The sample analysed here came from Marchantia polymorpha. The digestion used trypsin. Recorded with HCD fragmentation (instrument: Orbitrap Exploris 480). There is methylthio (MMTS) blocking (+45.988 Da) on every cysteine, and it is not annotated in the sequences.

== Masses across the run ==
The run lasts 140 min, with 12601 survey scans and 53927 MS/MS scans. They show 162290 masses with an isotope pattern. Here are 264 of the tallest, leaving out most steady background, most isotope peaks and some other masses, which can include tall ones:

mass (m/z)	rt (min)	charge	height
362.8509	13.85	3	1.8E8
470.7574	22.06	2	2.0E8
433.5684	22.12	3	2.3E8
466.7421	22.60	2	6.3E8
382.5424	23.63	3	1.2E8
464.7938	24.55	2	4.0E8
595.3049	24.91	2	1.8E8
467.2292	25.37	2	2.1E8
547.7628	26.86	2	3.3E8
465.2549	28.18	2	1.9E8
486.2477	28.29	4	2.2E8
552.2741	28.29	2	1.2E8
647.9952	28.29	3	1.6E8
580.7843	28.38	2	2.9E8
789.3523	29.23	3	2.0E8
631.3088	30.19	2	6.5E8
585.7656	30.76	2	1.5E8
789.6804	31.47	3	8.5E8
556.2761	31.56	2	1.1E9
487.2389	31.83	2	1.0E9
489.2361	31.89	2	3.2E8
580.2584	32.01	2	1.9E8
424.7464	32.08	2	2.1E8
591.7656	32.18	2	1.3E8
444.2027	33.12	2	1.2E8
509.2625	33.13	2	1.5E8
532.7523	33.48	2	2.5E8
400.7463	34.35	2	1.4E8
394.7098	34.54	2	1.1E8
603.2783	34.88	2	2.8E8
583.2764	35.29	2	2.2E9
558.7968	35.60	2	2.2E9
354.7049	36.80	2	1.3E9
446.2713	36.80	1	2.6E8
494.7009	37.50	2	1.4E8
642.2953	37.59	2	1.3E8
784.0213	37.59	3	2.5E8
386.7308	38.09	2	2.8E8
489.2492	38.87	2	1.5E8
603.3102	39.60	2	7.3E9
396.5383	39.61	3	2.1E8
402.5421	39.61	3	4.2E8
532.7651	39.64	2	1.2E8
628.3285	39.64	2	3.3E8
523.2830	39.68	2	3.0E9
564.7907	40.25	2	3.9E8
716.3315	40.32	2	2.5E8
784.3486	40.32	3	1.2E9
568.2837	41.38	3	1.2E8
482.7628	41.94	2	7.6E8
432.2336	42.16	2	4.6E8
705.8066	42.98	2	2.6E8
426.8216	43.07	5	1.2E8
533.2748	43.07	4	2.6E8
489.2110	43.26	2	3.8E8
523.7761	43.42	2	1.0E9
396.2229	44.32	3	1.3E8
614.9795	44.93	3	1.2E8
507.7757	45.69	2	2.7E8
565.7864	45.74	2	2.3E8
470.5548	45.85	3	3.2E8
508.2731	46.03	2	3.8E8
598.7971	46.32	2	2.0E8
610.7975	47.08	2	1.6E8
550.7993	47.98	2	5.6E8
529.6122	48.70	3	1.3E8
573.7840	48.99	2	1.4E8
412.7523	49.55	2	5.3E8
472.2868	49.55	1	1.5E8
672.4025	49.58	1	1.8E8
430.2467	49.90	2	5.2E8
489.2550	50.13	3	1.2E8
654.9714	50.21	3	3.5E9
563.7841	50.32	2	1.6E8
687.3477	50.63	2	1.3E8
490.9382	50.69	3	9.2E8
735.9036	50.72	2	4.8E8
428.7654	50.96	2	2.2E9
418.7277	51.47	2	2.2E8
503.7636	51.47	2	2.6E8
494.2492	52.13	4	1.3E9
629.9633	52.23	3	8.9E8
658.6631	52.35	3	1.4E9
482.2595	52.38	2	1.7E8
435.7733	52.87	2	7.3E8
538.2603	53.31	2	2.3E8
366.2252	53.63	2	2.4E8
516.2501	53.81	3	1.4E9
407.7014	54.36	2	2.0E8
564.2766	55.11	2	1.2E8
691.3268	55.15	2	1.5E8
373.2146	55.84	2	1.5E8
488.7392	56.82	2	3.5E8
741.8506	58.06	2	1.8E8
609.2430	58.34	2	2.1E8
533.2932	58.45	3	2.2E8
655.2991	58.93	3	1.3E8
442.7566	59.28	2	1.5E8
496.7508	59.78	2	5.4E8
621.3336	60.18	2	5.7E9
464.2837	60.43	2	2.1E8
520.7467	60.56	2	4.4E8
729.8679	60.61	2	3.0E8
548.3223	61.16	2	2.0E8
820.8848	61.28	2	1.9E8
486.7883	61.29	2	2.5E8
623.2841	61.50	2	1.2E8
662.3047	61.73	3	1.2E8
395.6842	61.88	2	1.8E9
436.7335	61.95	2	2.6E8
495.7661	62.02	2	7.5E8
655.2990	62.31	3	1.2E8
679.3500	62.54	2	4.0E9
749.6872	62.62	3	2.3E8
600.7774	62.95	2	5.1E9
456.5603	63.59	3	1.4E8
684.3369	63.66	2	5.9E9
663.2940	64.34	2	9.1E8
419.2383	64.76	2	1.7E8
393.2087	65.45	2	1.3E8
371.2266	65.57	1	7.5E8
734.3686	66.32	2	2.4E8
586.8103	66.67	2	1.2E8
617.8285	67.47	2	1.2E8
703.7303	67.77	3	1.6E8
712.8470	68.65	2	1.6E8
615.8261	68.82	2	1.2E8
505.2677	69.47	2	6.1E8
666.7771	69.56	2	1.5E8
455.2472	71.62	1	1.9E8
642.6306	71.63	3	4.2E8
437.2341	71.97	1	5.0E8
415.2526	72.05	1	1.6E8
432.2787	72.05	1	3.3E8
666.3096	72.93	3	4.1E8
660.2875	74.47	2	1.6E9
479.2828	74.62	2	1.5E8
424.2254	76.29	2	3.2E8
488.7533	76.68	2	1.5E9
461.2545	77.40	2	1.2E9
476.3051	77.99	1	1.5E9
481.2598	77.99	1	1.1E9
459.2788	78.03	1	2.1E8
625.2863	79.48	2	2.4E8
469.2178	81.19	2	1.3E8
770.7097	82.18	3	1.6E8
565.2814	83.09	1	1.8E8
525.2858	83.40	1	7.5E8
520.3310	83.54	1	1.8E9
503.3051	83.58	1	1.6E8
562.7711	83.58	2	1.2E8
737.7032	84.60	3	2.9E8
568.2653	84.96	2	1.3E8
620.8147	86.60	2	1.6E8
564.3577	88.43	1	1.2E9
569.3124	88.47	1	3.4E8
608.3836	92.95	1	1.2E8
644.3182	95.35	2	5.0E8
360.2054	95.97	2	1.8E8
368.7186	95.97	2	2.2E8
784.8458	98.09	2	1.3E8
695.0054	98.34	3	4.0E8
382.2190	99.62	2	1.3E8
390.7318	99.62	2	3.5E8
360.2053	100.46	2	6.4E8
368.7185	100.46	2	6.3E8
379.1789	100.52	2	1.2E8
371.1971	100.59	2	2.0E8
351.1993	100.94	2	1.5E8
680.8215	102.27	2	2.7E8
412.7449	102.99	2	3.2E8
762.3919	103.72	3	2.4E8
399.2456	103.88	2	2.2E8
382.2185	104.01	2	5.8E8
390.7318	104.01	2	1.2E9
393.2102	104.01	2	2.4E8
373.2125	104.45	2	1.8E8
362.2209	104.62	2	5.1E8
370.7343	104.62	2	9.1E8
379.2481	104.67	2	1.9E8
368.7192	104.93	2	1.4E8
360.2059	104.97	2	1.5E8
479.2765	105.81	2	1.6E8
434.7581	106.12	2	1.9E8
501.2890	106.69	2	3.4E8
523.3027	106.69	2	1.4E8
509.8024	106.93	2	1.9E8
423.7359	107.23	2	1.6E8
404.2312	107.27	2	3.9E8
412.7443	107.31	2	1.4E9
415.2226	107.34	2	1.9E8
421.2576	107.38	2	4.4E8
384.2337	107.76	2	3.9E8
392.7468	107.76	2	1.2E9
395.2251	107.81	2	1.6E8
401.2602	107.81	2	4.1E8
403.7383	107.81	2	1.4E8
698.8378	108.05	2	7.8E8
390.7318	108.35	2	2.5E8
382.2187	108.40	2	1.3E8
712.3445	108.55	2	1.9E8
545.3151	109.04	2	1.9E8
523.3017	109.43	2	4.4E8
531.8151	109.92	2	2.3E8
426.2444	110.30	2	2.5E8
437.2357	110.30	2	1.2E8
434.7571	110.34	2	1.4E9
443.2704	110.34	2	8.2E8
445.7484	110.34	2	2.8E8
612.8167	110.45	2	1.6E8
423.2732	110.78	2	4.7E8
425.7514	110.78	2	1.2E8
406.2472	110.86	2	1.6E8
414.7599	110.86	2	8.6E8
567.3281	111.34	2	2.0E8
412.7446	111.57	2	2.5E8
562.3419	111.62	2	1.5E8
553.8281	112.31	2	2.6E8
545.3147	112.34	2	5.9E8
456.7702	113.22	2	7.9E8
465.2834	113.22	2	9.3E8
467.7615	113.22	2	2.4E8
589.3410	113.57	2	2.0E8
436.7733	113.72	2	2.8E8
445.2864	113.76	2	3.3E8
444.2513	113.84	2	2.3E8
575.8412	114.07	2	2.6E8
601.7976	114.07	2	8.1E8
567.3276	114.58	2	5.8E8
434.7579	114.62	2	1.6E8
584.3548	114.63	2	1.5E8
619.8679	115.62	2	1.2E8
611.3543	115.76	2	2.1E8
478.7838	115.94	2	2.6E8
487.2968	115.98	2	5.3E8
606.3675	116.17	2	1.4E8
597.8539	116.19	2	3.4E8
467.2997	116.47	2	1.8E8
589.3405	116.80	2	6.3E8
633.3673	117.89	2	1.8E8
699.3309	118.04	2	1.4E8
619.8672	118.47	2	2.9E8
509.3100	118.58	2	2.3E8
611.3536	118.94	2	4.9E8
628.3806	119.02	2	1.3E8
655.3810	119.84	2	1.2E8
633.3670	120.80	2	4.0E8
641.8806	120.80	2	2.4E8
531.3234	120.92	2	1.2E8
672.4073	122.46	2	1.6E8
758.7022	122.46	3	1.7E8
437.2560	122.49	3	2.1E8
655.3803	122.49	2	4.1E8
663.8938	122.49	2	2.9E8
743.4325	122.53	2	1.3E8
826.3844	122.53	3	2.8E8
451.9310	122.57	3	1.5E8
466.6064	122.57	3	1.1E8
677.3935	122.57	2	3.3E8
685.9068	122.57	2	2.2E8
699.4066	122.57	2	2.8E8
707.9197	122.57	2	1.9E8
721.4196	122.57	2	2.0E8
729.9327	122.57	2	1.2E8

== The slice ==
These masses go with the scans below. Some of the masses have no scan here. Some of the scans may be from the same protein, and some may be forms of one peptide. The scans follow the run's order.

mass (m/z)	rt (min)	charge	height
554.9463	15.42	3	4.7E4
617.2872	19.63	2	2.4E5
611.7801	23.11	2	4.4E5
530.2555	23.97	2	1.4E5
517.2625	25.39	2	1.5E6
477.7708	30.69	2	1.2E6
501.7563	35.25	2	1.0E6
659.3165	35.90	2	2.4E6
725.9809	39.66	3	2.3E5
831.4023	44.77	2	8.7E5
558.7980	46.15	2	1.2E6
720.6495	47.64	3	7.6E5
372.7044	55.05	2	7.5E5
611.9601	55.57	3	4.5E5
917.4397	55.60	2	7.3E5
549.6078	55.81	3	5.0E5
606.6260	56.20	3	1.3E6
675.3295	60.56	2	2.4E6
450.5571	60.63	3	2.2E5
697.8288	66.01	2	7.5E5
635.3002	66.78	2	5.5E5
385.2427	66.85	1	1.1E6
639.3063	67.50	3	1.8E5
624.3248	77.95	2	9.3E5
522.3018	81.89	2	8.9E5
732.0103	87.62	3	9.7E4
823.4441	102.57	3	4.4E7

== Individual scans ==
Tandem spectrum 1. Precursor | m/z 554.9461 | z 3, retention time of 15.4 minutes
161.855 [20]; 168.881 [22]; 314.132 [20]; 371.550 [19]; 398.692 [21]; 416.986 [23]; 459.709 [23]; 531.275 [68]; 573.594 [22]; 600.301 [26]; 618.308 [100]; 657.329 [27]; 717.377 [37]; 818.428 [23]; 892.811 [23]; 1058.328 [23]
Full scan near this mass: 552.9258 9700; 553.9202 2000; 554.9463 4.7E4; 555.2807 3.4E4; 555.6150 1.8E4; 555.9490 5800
Peptide: RKADGETSTVSPEASK [highly likely, 90%]
Protein: Uncharacterized protein (AXG93_2727s1190, A0A176VCU5)
Marked peaks:
618.308: y6
531.275: y5
717.377: y7
657.329: b6
600.301: y6-H2O
818.428: y8
314.132: internal SPE

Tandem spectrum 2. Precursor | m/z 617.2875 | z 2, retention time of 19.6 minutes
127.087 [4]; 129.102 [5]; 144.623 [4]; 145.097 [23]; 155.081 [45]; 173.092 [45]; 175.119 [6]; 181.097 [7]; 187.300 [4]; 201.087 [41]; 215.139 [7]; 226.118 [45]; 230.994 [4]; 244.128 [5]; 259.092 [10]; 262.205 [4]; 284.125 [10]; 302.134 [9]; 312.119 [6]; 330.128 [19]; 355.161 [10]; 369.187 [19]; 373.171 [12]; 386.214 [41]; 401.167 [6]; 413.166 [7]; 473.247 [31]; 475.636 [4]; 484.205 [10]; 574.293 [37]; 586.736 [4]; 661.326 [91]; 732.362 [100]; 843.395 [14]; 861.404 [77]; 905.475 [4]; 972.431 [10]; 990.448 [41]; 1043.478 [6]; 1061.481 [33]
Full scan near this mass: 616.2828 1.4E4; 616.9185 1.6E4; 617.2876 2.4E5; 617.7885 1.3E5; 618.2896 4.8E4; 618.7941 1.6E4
Peptide: ATAEEASTSPGGR [almost certain, 99%]
Protein: UDENN domain-containing protein (AXG93_763s1430, A0A176WPT7)
Marked peaks:
732.362: y8
661.326: y7
861.404: y9
226.118: b3-H2O
155.081: b2-H2O
173.092: b2
201.087: internal AE
990.448: y10
386.214: y4
574.293: y6
1061.481: y11
473.247: y5
145.097: a2
369.187: y4-NH3
330.128: internal AEE
843.395: y9-H2O
373.171: b4
484.205: b5-H2O
284.125: internal TAE-H2O
972.431: y10-H2O
259.092: internal EE
355.161: b4-H2O
302.134: internal TAE
1043.478: y11-H2O
401.167: internal AEEA
175.119: y1
312.119: internal AEE-H2O
244.128: b3

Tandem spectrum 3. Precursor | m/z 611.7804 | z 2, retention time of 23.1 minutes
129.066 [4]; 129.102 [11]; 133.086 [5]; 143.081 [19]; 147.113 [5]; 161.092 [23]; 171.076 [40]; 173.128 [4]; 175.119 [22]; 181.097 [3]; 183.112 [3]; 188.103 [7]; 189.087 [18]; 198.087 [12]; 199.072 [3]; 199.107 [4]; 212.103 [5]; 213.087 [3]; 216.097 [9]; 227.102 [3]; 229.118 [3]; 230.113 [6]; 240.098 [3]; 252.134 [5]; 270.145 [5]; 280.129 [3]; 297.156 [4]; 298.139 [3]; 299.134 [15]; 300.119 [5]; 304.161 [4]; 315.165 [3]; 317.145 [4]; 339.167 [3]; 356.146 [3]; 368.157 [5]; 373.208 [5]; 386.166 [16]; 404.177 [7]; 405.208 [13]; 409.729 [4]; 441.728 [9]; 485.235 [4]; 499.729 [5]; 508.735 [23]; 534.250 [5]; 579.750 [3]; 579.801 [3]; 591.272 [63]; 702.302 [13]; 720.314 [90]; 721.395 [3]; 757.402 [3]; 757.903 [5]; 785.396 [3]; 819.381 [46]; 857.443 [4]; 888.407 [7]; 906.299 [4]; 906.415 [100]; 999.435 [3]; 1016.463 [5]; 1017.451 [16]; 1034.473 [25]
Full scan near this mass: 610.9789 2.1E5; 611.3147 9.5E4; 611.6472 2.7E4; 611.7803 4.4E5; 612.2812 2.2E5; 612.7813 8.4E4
Peptide: STQSVEGETER [almost certain, 99%]
Protein: AAA+ ATPase domain-containing protein (AXG93_4003s1070, A0A176WBU5)
Marked peaks:
906.415: y8
720.314: y6
591.272: y5
819.381: y7
171.076: b2-H2O
1034.473: y9
161.092: a2
508.735: y9-H2O 2+
175.119: y1
189.087: b2
1017.451: y9-NH3
386.166: b4-H2O
299.134: b3-H2O
702.302: y6-H2O
405.208: y3
198.087: internal QS-H2O
216.097: internal QS
888.407: y8-H2O
188.103: internal QS-CO
404.177: b4
230.113: internal TQ
212.103: internal TQ-H2O
534.250: y4
300.119: b3-NH3
1016.463: y9-H2O
485.235: b5-H2O
297.156: internal QSV-H2O
317.145: b3
304.161: y2
315.165: internal QSV
229.118: internal VE

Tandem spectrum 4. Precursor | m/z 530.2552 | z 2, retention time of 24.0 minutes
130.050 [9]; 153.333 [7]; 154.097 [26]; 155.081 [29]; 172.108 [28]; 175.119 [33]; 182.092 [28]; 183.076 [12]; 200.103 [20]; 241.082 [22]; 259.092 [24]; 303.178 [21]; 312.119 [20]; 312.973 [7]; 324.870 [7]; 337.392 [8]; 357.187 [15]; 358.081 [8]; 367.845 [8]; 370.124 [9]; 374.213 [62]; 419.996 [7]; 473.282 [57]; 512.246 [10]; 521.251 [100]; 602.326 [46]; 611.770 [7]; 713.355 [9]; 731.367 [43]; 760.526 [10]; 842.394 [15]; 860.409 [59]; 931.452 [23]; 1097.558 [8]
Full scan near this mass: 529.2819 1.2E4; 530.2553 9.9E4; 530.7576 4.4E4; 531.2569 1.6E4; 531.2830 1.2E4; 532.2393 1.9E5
Peptide: QAEEEVAGAR [almost certain, 99%]
Protein: Uncharacterized protein (MARPO_0122s0048, A0A2R6W9U5)
Marked peaks:
521.251: precursor-H2O 2+
374.213: y4
860.409: y8
473.282: y5
602.326: y6
731.367: y7
175.119: y1
182.092: b2-H2O
172.108: a2
259.092: internal EE
931.452: y9
241.082: internal EE-H2O
303.178: y3
200.103: b2
312.119: b3-NH3
357.187: y4-NH3
842.394: y8-H2O
183.076: b2-NH3
713.355: y7-H2O

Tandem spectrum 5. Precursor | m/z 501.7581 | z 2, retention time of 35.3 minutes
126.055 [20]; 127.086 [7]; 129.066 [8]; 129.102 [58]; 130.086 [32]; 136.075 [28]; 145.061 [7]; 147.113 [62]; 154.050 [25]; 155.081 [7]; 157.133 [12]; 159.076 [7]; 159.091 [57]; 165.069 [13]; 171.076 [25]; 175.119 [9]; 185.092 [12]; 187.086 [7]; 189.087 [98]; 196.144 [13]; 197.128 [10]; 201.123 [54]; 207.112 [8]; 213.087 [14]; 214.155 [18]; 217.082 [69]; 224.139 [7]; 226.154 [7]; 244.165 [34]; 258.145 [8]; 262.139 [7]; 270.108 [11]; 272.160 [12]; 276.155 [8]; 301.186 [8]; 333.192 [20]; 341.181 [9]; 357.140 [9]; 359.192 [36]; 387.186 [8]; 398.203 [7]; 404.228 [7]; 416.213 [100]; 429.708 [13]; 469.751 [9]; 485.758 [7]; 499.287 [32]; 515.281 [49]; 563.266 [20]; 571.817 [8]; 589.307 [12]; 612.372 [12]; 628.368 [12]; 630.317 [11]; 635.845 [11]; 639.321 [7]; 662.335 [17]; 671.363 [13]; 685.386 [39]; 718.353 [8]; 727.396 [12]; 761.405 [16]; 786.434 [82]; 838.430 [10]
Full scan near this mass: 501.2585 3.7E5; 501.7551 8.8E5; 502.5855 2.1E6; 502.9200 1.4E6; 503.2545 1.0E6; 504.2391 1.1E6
Peptide: SETGLVGPDK [almost certain, 99%]
Protein: RNA helicase (Mp_4g08260, A0AAF6B7P4)
Marked peaks:
416.213: y4
189.087: a2
786.434: y8
217.082: b2
147.113: y1
129.102: y1-H2O
515.281: y5
685.386: y7
359.192: y3
130.086: y1-NH3
213.087: internal PD
628.368: y6
272.160: internal TGL
185.092: internal PD-CO
270.108: internal GPD
357.140: b4-H2O
341.181: y3-H2O
258.145: y5 2+
155.081: internal GP
262.139: y2
127.086: internal GP-CO
398.203: y4-H2O
159.076: internal TG

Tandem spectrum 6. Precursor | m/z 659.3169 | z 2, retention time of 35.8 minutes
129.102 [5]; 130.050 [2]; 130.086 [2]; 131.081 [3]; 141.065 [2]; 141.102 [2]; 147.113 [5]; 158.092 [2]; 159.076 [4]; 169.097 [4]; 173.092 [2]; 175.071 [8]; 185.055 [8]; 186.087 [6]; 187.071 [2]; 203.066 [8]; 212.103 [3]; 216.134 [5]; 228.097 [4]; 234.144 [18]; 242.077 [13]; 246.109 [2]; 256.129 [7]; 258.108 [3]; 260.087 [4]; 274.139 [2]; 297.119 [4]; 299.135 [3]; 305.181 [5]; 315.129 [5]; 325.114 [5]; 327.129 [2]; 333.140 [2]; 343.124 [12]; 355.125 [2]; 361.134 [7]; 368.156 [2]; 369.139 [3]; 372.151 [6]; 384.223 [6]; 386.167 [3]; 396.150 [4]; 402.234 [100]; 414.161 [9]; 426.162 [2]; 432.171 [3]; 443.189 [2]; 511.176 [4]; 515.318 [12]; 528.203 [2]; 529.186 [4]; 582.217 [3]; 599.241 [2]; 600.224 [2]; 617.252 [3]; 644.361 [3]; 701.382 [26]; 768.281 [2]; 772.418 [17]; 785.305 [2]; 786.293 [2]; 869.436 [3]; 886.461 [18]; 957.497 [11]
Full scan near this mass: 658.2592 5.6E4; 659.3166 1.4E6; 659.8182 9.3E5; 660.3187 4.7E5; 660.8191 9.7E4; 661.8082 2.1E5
Peptide: DSGTANAGEIPASK [almost certain, 99%]
Protein: UDENN domain-containing protein (AXG93_763s1430, A0A176WPT7)
Marked peaks:
402.234: y4
701.382: y7
886.461: y9
234.144: y2
772.418: y8
242.077: b3-H2O
343.124: b4-H2O
515.318: y5
957.497: y10
414.161: b5-H2O
185.055: b2-H2O
203.066: b2
175.071: a2
256.129: internal PAS
361.134: b4
384.223: y4-H2O
372.151: internal NAGE
186.087: internal AN
129.102: y1-H2O
305.181: y3
216.134: y2-H2O
147.113: y1
228.097: internal SGT-H2O
260.087: b3
159.076: internal GT
529.186: b6-NH3
169.097: internal PA
432.171: b5
131.081: internal GT-CO
644.361: y6
617.252: b7
869.436: y9-NH3
258.108: internal AGE
333.140: a4
786.293: b9-NH3
173.092: internal TA
141.065: internal GT-H2O
785.305: b9-H2O
130.086: y1-NH3
141.102: internal PA-CO
187.071: internal GE
600.224: b7-NH3
246.109: internal SGT
599.241: b7-H2O
158.092: internal AN-CO
528.203: b6-H2O

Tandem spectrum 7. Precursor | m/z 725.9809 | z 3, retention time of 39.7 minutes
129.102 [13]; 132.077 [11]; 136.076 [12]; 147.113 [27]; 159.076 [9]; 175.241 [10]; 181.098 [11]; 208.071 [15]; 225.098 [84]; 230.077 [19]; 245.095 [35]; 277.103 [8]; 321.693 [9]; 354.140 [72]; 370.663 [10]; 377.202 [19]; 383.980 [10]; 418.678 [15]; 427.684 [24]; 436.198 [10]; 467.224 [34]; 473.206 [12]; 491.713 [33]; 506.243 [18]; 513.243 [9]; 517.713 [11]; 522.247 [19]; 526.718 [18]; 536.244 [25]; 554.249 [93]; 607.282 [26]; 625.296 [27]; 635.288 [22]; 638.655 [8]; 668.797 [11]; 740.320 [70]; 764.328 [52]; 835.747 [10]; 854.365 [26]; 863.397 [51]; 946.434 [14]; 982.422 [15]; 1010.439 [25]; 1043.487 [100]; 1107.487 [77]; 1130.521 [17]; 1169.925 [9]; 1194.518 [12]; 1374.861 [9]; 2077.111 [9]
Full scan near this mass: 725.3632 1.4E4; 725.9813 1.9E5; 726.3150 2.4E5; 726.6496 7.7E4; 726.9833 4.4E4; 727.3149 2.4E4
Peptide: SHELSADNQSPM[+15.9949]VEEETEK [almost certain, 99%]
Protein: AAA+ ATPase domain-containing protein (AXG93_4003s1070, A0A176WBU5)
Marked peaks:
1043.487: y9-CH4SO
554.249: b5
225.098: b2
1107.487: y9
354.140: b3
740.320: b7
764.328: y6
863.397: y7
245.095: internal PM[+15.9949]
467.224: b4
491.713: b9 2+
147.113: y1
625.296: b6
854.365: b8
607.282: b6-H2O
536.244: b5-H2O
1010.439: y8
427.684: b8 2+
635.288: y5
377.202: y3
230.077: internal DN
506.243: y4
526.718: b10-NH3 2+
1130.521: y10-CH4SO
982.422: b9
418.678: b8-H2O 2+
946.434: y8-CH4SO
129.102: y1-H2O
473.206: internal PM[+15.9949]VE
1194.518: y10
370.663: b7 2+
159.076: internal SA

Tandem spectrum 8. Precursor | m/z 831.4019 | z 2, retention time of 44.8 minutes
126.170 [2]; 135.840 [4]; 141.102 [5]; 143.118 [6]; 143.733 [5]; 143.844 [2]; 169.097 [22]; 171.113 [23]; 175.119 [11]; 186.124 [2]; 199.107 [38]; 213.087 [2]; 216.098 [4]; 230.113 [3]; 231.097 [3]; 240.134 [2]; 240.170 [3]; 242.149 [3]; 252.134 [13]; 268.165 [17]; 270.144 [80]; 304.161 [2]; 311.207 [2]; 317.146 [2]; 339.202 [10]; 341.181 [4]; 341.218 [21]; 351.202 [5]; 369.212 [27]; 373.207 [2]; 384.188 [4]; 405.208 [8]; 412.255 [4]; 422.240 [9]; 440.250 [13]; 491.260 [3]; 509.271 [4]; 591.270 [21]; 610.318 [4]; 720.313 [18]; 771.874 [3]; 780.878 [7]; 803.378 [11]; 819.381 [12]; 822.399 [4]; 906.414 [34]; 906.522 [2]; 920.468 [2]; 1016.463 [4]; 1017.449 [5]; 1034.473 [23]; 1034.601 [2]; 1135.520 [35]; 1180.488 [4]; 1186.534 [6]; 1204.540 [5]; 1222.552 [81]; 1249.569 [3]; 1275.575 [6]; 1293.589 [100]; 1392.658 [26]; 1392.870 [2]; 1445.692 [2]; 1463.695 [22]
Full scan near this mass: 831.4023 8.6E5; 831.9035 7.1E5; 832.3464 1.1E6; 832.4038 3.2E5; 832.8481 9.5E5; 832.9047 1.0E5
Relative to scan 3, this peptide measures about 439.24 Da heavier. Shared peaks include scan 3's y1, y2, y3, y5, y6, y7, y8 and y9.
Peptide: TPAVASTQSVEGETER [almost certain, 99%]
Protein: AAA+ ATPase domain-containing protein (AXG93_4003s1070, A0A176WBU5)
Marked peaks:
1293.589: y12
1222.552: y11
270.144: b3
199.107: b2
1135.520: y10
906.414: y8
369.212: b4
1392.658: y13
1034.473: y9
171.113: a2
1463.695: y14
169.097: internal PA
591.270: y5
341.218: a4
720.313: y6
268.165: internal PAV
440.250: b5
252.134: b3-H2O
819.381: y7
175.119: y1
339.202: internal PAVA
422.240: b5-H2O
405.208: y3
780.878: y15 2+
1275.575: y12-H2O
351.202: b4-H2O
141.102: internal PA-CO
1204.540: y11-H2O
1017.449: y9-NH3
509.271: b6-H2O
822.399: precursor-H2O 2+
216.098: internal QS
412.255: a5
610.318: b7-H2O
1016.463: y9-H2O
230.113: internal TQ
771.874: y15-H2O 2+
242.149: a3
231.097: internal ET
304.161: y2
1445.692: y14-H2O
317.146: internal STQ
213.087: internal ET-H2O

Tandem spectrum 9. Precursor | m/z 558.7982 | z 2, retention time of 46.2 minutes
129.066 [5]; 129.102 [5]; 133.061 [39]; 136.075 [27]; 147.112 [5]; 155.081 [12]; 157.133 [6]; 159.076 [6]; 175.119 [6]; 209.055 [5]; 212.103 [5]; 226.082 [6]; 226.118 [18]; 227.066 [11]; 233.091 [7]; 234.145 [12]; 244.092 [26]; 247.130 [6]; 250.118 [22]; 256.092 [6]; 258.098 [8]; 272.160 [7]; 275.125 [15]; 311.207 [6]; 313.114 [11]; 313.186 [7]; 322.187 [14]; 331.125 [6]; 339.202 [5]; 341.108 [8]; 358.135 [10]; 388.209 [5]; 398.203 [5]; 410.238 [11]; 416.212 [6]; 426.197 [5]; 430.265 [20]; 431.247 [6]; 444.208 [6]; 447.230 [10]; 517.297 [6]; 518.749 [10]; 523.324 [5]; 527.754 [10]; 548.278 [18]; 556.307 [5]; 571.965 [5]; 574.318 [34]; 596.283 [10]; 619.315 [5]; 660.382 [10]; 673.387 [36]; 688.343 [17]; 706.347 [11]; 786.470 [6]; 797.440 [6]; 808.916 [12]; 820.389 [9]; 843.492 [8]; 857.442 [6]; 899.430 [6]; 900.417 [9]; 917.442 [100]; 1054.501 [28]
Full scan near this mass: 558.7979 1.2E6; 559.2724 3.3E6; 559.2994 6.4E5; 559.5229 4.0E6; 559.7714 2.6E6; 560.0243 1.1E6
Peptide: GDTGLVGSPVSK [almost certain, 99%]
Protein: UDENN domain-containing protein (AXG93_763s1430, A0A176WPT7)
Marked peaks:
673.387: y7
574.318: y6
430.265: y4
234.145: y2
313.114: b4-H2O
843.492: y9
272.160: internal TGL
444.208: b5
416.212: a5
256.092: b3-H2O
517.297: y5
786.470: y8
331.125: b4
426.197: b5-H2O
147.112: y1
129.102: y1-H2O
556.307: y6-H2O

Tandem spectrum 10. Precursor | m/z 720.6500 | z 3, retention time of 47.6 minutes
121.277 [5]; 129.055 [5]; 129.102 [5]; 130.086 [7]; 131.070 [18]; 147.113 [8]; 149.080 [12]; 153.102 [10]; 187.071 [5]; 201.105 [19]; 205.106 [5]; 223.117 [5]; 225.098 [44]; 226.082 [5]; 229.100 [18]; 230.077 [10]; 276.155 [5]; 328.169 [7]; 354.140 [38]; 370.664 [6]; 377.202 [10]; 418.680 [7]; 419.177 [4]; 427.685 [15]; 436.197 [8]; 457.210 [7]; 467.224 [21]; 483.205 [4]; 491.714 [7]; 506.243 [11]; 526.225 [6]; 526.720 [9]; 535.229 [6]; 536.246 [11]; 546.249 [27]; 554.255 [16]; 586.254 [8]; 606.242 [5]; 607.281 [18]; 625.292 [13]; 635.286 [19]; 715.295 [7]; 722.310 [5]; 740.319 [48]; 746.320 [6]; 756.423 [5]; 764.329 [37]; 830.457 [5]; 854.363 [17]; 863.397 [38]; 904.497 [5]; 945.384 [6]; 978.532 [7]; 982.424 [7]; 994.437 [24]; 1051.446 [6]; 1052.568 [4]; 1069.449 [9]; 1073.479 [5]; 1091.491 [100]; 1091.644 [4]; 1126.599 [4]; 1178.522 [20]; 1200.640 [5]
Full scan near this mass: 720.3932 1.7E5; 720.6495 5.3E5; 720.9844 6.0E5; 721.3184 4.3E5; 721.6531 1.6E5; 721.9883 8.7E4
Compared with scan 7, this peptide measures about 15.99 Da lighter. Recurring here: scan 7's b9, b9 2+, y1, y3, y4, y5, y6 and y7. Moved by the same mass: that scan's y8 to 994.437, y9 to 1091.491, y10 to 1178.522.
Peptide: SHELSADNQSPMVEEETEK [almost certain, 99%]
Protein: AAA+ ATPase domain-containing protein (AXG93_4003s1070, A0A176WBU5)
Marked peaks:
1091.491: y9
740.319: b7
225.098: b2
354.140: b3
863.397: y7
764.329: y6
546.249: y9 2+
994.437: y8
467.224: b4
1178.522: y10
635.286: y5
201.105: internal PM-CO
229.100: internal PM
607.281: b6-H2O
854.363: b8
554.255: b5
427.685: b8 2+
625.292: b6
536.246: b5-H2O
506.243: y4
377.202: y3
230.077: internal DN
526.720: b10-NH3 2+
1069.449: b10
147.113: y1
586.254: internal PMVEE
491.714: b9 2+
328.169: internal PMV
418.680: b8-H2O 2+
982.424: b9
457.210: internal PMVE
130.086: y1-NH3
715.295: internal PMVEEE
1051.446: b10-H2O
746.320: y6-H2O
535.229: b10 2+
370.664: b7 2+
526.225: b10-H2O 2+
1073.479: y9-H2O
722.310: b7-H2O
129.102: y1-H2O
187.071: internal AD
276.155: y2
483.205: b9-NH3 2+

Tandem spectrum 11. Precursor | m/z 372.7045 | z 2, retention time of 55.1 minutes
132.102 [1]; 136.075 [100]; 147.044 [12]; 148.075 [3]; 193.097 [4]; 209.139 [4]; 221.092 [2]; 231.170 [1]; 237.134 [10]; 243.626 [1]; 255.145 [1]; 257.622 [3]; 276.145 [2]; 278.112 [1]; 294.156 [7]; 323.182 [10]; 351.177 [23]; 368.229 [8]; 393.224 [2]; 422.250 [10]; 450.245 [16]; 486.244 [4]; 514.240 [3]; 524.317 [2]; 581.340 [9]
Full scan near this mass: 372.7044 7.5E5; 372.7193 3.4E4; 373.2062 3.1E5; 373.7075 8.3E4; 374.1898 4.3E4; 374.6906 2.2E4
Peptide: YGGVHVL [almost certain, 99%]
Protein: ABC transporter domain-containing protein (AXG93_2376s1090, A0A176VC73)
Marked peaks:
136.075: Imm-Y
351.177: internal GGVH
237.134: internal VH
581.340: y6
368.229: y3
294.156: internal GVH
209.139: internal VH-CO
486.244: a5
193.097: a2
514.240: b5
257.622: b5 2+
221.092: b2
393.224: internal GVHV
524.317: y5
132.102: y1
231.170: y2
278.112: b3

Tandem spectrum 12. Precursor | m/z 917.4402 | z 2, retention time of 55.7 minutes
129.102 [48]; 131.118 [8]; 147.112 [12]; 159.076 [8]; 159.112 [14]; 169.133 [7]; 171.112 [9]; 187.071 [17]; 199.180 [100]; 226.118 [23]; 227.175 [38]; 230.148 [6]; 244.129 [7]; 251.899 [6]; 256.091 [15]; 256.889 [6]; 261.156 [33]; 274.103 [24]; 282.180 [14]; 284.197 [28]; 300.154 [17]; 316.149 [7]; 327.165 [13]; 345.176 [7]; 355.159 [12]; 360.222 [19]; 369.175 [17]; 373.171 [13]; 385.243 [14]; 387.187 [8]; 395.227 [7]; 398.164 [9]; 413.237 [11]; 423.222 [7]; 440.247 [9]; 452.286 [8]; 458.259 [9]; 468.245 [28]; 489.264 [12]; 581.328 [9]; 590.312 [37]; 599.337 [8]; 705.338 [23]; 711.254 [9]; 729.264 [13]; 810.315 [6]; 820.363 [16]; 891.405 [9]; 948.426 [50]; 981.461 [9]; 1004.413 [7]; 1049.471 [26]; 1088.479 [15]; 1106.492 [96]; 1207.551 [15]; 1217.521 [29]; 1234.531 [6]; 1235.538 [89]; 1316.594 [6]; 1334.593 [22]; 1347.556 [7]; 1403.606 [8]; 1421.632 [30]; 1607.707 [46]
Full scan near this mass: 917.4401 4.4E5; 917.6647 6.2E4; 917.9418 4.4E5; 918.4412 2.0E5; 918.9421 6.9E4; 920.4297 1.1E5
Peptide: IIGESVEGTGADDTEVNK [almost certain, 99%]
Protein: J domain-containing protein (AXG93_3857s1190, A0A176W4H9)
Marked peaks:
199.180: a2
1106.492: y11
1235.538: y12
948.426: y9
129.102: y1-H2O
1607.707: y16
227.175: b2
590.312: y5
261.156: y2
1421.632: y14
1217.521: y12-H2O
284.197: b3
1049.471: y10
274.103: internal GES
705.338: y6
1334.593: y13
360.222: y3
187.071: internal GE
300.154: internal IGE
820.363: y7
1088.479: y11-H2O
256.091: internal GES-H2O
385.243: a4
373.171: internal GESV
147.112: y1
489.264: y4
413.237: b4
171.112: internal IG
581.328: b6-H2O
891.405: y8
387.187: internal IGES
159.076: internal GT
599.337: b6
244.129: y2-NH3
316.149: internal ESV
395.227: b4-H2O
1316.594: y13-H2O

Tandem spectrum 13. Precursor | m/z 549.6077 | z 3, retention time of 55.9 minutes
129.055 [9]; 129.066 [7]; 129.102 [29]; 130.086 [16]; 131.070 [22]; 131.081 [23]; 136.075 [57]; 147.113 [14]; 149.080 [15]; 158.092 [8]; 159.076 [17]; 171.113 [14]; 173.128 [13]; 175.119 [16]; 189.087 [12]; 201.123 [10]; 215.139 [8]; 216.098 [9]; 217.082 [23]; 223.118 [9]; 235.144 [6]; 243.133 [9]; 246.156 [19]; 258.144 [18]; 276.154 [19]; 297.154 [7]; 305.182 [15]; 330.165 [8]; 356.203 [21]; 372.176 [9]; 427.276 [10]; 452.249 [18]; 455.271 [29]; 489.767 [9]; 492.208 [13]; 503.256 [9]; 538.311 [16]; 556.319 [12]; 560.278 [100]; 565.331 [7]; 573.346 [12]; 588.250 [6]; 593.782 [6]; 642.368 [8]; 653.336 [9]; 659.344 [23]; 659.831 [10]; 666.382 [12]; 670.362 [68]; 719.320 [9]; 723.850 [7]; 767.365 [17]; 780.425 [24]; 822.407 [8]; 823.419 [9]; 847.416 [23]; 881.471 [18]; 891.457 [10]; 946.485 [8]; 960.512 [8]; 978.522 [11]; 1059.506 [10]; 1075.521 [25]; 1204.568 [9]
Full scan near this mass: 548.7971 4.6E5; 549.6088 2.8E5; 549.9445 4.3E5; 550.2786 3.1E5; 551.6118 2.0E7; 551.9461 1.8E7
Peptide: ISELEEVKQEADEK [almost certain, 99%]
Protein: Uncharacterized protein (MARPO_0122s0048, A0A2R6W9U5)
Marked peaks:
129.102: y1-H2O
1075.521: y9
847.416: y7
276.154: y2
258.144: y2-H2O
767.365: y13 2+
130.086: y1-NH3
147.113: y1
173.128: a2
201.123: b2
719.320: y6
1204.568: y10
946.485: y8
330.165: b3
723.850: y12 2+
593.782: y10-H2O 2+
Apparently also in the isolation window: RQAVTNPTNTLFGTK/3 at m/z 549.96, with y3 305.182, b3 356.203, y4 452.249, b4 455.271, b5 556.319, y5 565.331, y6 666.382, b6 670.362, y7 780.425, y8 881.471, y9 978.522

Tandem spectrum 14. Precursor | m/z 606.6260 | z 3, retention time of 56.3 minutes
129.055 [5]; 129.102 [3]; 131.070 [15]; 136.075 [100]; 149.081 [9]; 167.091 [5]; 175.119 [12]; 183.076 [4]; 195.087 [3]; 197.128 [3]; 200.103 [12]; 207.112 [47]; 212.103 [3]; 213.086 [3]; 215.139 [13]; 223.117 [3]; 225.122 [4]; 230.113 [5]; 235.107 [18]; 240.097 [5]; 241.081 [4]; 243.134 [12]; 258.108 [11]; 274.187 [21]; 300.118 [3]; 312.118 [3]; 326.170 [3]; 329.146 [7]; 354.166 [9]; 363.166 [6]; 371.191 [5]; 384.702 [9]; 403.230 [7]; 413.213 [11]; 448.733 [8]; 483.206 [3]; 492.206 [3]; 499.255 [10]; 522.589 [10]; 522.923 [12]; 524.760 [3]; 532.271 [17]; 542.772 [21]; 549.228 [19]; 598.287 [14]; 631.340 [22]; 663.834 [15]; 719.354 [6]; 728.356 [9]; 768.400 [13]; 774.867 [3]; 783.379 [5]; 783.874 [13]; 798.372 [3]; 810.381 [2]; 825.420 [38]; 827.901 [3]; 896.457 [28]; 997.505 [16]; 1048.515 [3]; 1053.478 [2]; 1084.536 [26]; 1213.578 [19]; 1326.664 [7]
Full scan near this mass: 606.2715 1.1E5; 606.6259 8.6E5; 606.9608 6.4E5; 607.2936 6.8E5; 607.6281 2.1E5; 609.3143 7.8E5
Peptide: YAQELESTAGHVEEVR [almost certain, 99%]
Protein: AAA+ ATPase domain-containing protein (AXG93_4003s1070, A0A176WBU5)
Marked peaks:
136.075: Imm-Y
207.112: a2
825.420: y7
896.457: y8
1084.536: y10
631.340: y5
274.187: y2
542.772: y10 2+
1213.578: y11
235.107: b2
532.271: y4
997.505: y9
663.834: y12 2+
598.287: y11-H2O 2+
215.139: internal EL-CO
768.400: y6
783.874: y14-NH3 2+
200.103: internal AQ
243.134: internal EL
175.119: y1
413.213: y7 2+
258.108: internal QE
499.255: y9 2+
728.356: y13 2+
384.702: y6 2+
448.733: y8 2+
329.146: internal AQE
403.230: y3
1326.664: y12
363.166: b3
719.354: y13-H2O 2+
371.191: internal QEL
240.097: internal QE-H2O
783.379: y14-H2O 2+
230.113: internal TAG
167.091: internal GH-CO
225.122: internal EL-H2O
492.206: b4
212.103: internal TAG-H2O
827.901: y15 2+
195.087: internal GH

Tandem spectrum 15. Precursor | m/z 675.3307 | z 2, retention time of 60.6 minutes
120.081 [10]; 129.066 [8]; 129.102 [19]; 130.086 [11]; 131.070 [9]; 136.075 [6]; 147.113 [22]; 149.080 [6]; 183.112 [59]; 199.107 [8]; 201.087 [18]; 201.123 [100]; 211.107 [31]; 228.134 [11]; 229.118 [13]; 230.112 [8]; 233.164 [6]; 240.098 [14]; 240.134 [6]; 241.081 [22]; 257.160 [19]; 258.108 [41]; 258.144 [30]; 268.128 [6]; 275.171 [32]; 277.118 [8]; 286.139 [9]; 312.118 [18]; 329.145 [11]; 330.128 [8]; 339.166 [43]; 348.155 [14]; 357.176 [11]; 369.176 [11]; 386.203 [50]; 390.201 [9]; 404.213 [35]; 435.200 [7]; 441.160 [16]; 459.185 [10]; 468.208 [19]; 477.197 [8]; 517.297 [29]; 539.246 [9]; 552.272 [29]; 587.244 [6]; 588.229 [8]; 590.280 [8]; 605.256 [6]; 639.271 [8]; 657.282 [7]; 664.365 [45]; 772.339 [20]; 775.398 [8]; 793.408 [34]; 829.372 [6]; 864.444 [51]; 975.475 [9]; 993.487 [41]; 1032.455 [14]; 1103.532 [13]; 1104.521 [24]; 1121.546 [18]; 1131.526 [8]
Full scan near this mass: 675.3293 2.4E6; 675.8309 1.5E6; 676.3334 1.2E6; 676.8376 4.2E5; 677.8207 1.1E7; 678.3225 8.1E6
Peptide: EVQEAEFIEQK [almost certain, 99%]
Protein: AAA+ ATPase domain-containing protein (AXG93_4003s1070, A0A176WBU5)
Marked peaks:
201.123: a2
864.444: y7
386.203: y3-H2O
664.365: y5
339.166: b3-H2O
993.487: y8
258.108: internal QE
404.213: y3
793.408: y6
275.171: y2
211.107: b2-H2O
258.144: y2-NH3
552.272: y9-H2O 2+
517.297: y4
1104.521: y9-NH3
147.113: y1
468.208: b4-H2O
129.102: y1-H2O
257.160: y2-H2O
201.087: internal EA
312.118: internal EAE-H2O
1121.546: y9
348.155: internal AEF
240.098: internal QE-H2O
229.118: b2
1103.532: y9-H2O
228.134: internal VQ
357.176: b3
130.086: y1-NH3
329.145: internal QEA
120.081: Imm-F
975.475: y8-H2O
390.201: internal EFI
539.246: b5-H2O
330.128: internal EAE
477.197: internal EAEF
277.118: internal EF
775.398: y6-H2O
230.112: internal QE-CO

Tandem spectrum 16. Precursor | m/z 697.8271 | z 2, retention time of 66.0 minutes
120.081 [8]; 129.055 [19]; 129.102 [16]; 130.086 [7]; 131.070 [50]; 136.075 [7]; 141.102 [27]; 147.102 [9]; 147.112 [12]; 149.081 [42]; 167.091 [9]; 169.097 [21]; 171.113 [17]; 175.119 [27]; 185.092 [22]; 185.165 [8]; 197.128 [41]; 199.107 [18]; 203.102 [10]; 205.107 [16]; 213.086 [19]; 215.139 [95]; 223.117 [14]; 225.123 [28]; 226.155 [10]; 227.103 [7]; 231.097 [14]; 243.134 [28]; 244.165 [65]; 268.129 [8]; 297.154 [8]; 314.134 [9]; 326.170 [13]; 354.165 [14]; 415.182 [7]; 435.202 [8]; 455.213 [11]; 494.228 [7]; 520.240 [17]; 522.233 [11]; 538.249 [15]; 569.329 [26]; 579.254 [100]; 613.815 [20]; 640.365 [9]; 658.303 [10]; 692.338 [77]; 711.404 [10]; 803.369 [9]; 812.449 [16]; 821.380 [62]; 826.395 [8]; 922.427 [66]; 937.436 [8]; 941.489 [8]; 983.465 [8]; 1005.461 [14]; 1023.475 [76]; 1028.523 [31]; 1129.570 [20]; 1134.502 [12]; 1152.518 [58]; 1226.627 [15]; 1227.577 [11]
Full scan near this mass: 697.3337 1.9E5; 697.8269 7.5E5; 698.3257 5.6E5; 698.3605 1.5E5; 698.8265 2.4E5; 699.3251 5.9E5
Peptide: ELETTELGSMER [almost certain, 99%]
Protein: AAA+ ATPase domain-containing protein (AXG93_4003s1070, A0A176WBU5)
Marked peaks:
579.254: y5
215.139: a2
692.338: y6
1023.475: y9
922.427: y8
821.380: y7
1152.518: y10
225.123: b2-H2O
243.134: b2
175.119: y1
185.092: internal TT-H2O
213.086: internal ET-H2O
171.113: internal LG
1005.461: y9-H2O
354.165: b3-H2O
231.097: internal ET
1134.502: y10-H2O
522.233: y4
455.213: b4-H2O
203.102: internal TT
803.369: y7-H2O
435.202: y3

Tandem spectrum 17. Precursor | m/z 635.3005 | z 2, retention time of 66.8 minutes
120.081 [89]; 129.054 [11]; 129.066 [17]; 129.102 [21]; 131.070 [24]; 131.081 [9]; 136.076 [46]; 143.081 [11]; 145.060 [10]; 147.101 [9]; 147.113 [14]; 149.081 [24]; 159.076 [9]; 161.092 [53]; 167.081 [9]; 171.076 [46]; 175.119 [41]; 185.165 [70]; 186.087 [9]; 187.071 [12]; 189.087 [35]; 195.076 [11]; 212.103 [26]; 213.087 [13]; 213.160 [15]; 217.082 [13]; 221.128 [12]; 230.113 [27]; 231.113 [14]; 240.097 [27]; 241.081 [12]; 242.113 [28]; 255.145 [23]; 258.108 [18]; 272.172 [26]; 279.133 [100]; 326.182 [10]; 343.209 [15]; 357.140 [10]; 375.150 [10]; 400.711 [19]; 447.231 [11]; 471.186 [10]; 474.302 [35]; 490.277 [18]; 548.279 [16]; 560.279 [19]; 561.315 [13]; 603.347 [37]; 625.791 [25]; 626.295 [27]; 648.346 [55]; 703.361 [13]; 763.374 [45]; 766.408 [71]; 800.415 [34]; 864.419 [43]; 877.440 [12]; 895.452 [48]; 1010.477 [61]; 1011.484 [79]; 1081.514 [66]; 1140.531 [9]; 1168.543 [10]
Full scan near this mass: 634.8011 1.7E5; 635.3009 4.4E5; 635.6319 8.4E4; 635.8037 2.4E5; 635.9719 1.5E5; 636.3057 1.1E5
Peptide: TSADEYESLVR [almost certain, 99%]
Protein: AAA+ ATPase domain-containing protein (AXG93_4003s1070, A0A176WBU5)
Marked peaks:
766.408: y6
1081.514: y9
1010.477: y8
161.092: a2
895.452: y7
171.076: b2-H2O
136.076: Imm-Y
175.119: y1
603.347: y5
189.087: b2
474.302: y4
242.113: b3-H2O
626.295: precursor-H2O 2+
877.440: y7-H2O
1168.543: y10
357.140: b4-H2O
375.150: b4

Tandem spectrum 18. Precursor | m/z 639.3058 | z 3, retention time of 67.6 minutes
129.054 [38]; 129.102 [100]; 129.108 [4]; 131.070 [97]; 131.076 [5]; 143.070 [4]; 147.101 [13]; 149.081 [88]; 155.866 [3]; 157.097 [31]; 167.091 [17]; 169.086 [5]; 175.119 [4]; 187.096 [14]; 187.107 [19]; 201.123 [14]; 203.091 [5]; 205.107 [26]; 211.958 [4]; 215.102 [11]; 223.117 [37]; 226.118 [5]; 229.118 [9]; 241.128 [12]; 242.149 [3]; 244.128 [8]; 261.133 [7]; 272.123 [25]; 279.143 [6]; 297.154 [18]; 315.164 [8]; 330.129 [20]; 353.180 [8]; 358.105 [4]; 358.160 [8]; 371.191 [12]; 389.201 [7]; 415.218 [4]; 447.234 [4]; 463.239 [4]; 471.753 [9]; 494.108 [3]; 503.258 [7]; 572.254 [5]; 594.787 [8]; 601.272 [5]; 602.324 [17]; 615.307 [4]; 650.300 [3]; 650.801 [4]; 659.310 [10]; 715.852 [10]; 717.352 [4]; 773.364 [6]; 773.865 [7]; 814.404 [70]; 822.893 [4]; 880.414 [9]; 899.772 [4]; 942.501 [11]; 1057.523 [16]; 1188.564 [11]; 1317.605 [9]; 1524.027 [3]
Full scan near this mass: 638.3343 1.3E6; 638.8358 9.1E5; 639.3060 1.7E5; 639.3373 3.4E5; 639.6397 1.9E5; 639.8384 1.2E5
Peptide: GVDVDIEMDKPDVAQER [almost certain, 99%]
Protein: ABC transporter domain-containing protein (AXG93_2376s1090, A0A176VC73)
Marked peaks:
129.102: a2
814.404: y7
157.097: b2
272.123: b3
330.129: internal DVD
187.107: internal VD-CO
602.324: y5
1057.523: y9
201.123: internal DI-CO
371.191: b4
942.501: y8
215.102: internal VD
1188.564: y10
715.852: y12 2+
659.310: y11 2+
229.118: internal DI
471.753: y8 2+
880.414: y15 2+
1317.605: y11
353.180: b4-H2O
244.128: a3
358.160: internal DIE
594.787: y10 2+
773.865: y13 2+ M+1
503.258: y4
773.364: y13 2+
822.893: y14 2+
175.119: y1
463.239: y8-NH3 2+
650.801: y11-NH3 2+
717.352: y6
650.300: y11-H2O 2+

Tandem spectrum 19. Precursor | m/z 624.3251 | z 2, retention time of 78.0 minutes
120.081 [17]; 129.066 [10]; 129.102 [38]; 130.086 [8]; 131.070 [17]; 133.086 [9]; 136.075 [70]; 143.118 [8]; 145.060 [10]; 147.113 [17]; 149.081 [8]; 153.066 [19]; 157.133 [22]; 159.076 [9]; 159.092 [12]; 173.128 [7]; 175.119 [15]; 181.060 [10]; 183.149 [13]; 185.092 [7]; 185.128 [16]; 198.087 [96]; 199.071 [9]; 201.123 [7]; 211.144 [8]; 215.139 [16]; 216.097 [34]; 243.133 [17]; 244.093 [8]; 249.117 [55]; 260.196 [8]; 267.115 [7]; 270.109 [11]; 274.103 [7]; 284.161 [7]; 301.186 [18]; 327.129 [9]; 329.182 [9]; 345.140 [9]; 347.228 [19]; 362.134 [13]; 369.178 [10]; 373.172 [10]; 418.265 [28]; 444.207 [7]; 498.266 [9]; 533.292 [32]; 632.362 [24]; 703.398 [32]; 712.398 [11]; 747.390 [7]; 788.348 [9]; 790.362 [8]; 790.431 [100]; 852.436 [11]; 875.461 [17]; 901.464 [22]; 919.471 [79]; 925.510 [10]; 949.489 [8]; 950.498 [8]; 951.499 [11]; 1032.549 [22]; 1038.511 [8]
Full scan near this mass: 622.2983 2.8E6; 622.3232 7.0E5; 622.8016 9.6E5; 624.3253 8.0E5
Peptide: GSALESAVDASLK [almost certain, 99%]
Protein: ABC transporter domain-containing protein (AXG93_2376s1090, A0A176VC73)
Marked peaks:
790.431: y8
198.087: b3-H2O
919.471: y9
129.102: y1-H2O
216.097: b3
533.292: y5
703.398: y7
418.265: y4
632.362: y6
901.464: y9-H2O
1032.549: y10
157.133: internal AL-CO
347.228: y3
301.186: a4
147.113: y1
243.133: internal LE
215.139: internal LE-CO
185.128: internal AL
145.060: b2
373.172: internal SAVD
329.182: b4
159.076: internal SA
130.086: y1-NH3
260.196: y2
274.103: internal DAS
173.128: internal SL-CO
201.123: internal SL

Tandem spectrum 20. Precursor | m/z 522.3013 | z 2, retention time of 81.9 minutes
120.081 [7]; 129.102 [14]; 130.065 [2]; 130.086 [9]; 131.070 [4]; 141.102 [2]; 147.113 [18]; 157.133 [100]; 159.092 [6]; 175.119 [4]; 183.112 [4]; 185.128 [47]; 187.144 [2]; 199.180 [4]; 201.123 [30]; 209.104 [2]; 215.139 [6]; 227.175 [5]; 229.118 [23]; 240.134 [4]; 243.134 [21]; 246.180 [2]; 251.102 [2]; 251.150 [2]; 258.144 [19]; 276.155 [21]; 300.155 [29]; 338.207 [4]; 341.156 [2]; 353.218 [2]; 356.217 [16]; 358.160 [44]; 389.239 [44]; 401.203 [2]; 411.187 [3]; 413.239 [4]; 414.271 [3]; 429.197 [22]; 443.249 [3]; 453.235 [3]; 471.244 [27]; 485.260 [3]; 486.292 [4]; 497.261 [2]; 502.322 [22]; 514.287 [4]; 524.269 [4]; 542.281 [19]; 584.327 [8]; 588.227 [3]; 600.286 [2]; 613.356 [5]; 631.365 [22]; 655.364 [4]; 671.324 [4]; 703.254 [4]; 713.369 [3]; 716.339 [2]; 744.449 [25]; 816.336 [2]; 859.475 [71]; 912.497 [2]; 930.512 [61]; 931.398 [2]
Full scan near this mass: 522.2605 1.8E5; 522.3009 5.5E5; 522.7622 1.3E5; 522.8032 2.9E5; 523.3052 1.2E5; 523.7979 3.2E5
Peptide: LADLEILEK [highly likely, 95%]
Protein: AAA+ ATPase domain-containing protein (AXG93_4003s1070, A0A176WBU5)
Marked peaks:
157.133: a2
859.475: y7
930.512: y8
185.128: b2
358.160: internal DLE
389.239: y3
201.123: internal DL-CO
300.155: b3
471.244: internal DLEI
744.449: y6
229.118: internal DL
429.197: internal ADLE
502.322: y4
631.365: y5
243.134: internal LE
276.155: y2
258.144: y2-H2O
542.281: b5
147.113: y1
356.217: internal LEI
129.102: y1-H2O
130.086: y1-NH3
215.139: internal LE-CO
613.356: y5-H2O
227.175: internal IL
655.364: b6
338.207: internal LEI-H2O
514.287: a5
199.180: internal IL-CO
524.269: b5-H2O
413.239: b4
485.260: internal EILE
912.497: y8-H2O

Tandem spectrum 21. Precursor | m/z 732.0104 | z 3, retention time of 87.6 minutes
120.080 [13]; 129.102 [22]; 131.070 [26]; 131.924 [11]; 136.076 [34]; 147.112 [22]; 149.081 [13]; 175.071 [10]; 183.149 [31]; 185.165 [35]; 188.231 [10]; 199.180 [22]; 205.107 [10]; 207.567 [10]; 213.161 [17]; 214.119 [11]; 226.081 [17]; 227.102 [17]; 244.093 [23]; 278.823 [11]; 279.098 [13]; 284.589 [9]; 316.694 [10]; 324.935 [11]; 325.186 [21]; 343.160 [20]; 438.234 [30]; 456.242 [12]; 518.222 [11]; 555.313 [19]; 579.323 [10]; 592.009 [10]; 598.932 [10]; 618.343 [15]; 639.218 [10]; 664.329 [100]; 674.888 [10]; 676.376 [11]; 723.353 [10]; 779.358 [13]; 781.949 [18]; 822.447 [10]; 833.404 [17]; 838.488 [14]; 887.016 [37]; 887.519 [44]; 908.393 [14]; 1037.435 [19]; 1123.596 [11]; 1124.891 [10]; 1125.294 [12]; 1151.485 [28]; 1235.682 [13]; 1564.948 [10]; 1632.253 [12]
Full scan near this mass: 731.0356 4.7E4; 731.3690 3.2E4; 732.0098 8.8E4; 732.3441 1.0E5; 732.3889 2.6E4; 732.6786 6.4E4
Peptide: LVENVYDPLNEEDPEYQK [almost certain, 99%]
Protein: AAA+ ATPase domain-containing protein (AXG93_4003s1070, A0A176WBU5)
Marked peaks:
664.329: y5
185.165: a2
136.076: Imm-Y
438.234: y3
1151.485: y9
147.112: y1
129.102: y1-H2O
325.186: internal PLN
343.160: internal VEN
1037.435: y8
555.313: b5
213.161: b2
833.404: b7
908.393: y7
779.358: y6
456.242: b4
518.222: internal PEYQ

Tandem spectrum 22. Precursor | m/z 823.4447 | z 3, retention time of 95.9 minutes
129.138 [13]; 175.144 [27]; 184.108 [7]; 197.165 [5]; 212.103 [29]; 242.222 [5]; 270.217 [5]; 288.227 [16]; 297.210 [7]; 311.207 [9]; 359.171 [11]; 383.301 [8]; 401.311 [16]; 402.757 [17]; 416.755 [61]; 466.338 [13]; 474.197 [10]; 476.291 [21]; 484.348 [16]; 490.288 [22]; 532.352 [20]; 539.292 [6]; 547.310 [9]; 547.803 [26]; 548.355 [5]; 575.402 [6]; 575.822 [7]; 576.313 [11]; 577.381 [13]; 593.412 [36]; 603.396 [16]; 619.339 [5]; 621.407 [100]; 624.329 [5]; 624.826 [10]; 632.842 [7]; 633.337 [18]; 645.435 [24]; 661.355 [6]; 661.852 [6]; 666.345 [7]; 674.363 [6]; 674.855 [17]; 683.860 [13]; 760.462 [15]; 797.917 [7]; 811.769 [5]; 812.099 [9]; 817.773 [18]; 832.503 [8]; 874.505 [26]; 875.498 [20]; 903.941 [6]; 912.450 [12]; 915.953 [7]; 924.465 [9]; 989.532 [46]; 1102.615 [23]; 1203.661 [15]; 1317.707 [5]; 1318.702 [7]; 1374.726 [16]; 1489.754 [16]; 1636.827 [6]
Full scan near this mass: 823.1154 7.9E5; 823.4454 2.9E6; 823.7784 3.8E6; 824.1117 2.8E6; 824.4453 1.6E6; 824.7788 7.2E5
Peptide: no reliable match

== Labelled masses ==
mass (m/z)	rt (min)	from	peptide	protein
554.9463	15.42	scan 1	RKADGETSTVSPEASK	Uncharacterized protein (A0A176VCU5)
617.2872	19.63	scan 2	ATAEEASTSPGGR	UDENN domain-containing protein (A0A176WPT7)
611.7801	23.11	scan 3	STQSVEGETER	AAA+ ATPase domain-containing protein (A0A176WBU5)
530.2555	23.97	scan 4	QAEEEVAGAR	Uncharacterized protein (A0A2R6W9U5)
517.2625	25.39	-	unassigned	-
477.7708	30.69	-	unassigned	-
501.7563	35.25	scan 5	SETGLVGPDK	RNA helicase (A0AAF6B7P4)
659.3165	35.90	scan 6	DSGTANAGEIPASK	UDENN domain-containing protein (A0A176WPT7)
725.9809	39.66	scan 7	SHELSADNQSPM[+15.9949]VEEETEK	AAA+ ATPase domain-containing protein (A0A176WBU5)
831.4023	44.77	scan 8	TPAVASTQSVEGETER	AAA+ ATPase domain-containing protein (A0A176WBU5)
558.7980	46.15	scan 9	GDTGLVGSPVSK	UDENN domain-containing protein (A0A176WPT7)
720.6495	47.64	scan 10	SHELSADNQSPMVEEETEK	AAA+ ATPase domain-containing protein (A0A176WBU5)
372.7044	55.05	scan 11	YGGVHVL	ABC transporter domain-containing protein (A0A176VC73)
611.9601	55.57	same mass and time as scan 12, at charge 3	IIGESVEGTGADDTEVNK	J domain-containing protein (A0A176W4H9)
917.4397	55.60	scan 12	IIGESVEGTGADDTEVNK	J domain-containing protein (A0A176W4H9)
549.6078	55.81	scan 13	ISELEEVKQEADEK	Uncharacterized protein (A0A2R6W9U5)
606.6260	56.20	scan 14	YAQELESTAGHVEEVR	AAA+ ATPase domain-containing protein (A0A176WBU5)
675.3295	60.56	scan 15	EVQEAEFIEQK	AAA+ ATPase domain-containing protein (A0A176WBU5)
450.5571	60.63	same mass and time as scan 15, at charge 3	EVQEAEFIEQK	AAA+ ATPase domain-containing protein (A0A176WBU5)
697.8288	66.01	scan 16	ELETTELGSMER	AAA+ ATPase domain-containing protein (A0A176WBU5)
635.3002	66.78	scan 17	TSADEYESLVR	AAA+ ATPase domain-containing protein (A0A176WBU5)
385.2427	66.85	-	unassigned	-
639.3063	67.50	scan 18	GVDVDIEMDKPDVAQER	ABC transporter domain-containing protein (A0A176VC73)
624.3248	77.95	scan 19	GSALESAVDASLK	ABC transporter domain-containing protein (A0A176VC73)
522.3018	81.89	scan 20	LADLEILEK	AAA+ ATPase domain-containing protein (A0A176WBU5)
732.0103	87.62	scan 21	LVENVYDPLNEEDPEYQK	AAA+ ATPase domain-containing protein (A0A176WBU5)
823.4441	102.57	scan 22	unassigned	-

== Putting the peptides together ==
- Scans 2, 6 and 9: 3 peptides of UDENN domain-containing protein (AXG93_763s1430, A0A176WPT7). These scans cover residues 176-187, 220-232 and 268-281 of its 932 residues.
- Scans 3, 7, 8, 10, 14, 15, 16, 17, 20 and 21: 9 peptides of AAA+ ATPase domain-containing protein (AXG93_4003s1070, A0A176WBU5). These scans cover residues 260-275, 284-302, 310-329, 384-406, 456-471 and 525-542 of its 1439 residues.
- Scans 4 and 13: 2 peptides of Uncharacterized protein (MARPO_0122s0048, A0A2R6W9U5). These scans cover residues 145-154 and 375-388 of its 635 residues.
- Scans 11, 18 and 19: 3 peptides of ABC transporter domain-containing protein (AXG93_2376s1090, A0A176VC73). These scans cover residues 590-606, 732-744 and 850-856 of its 944 residues.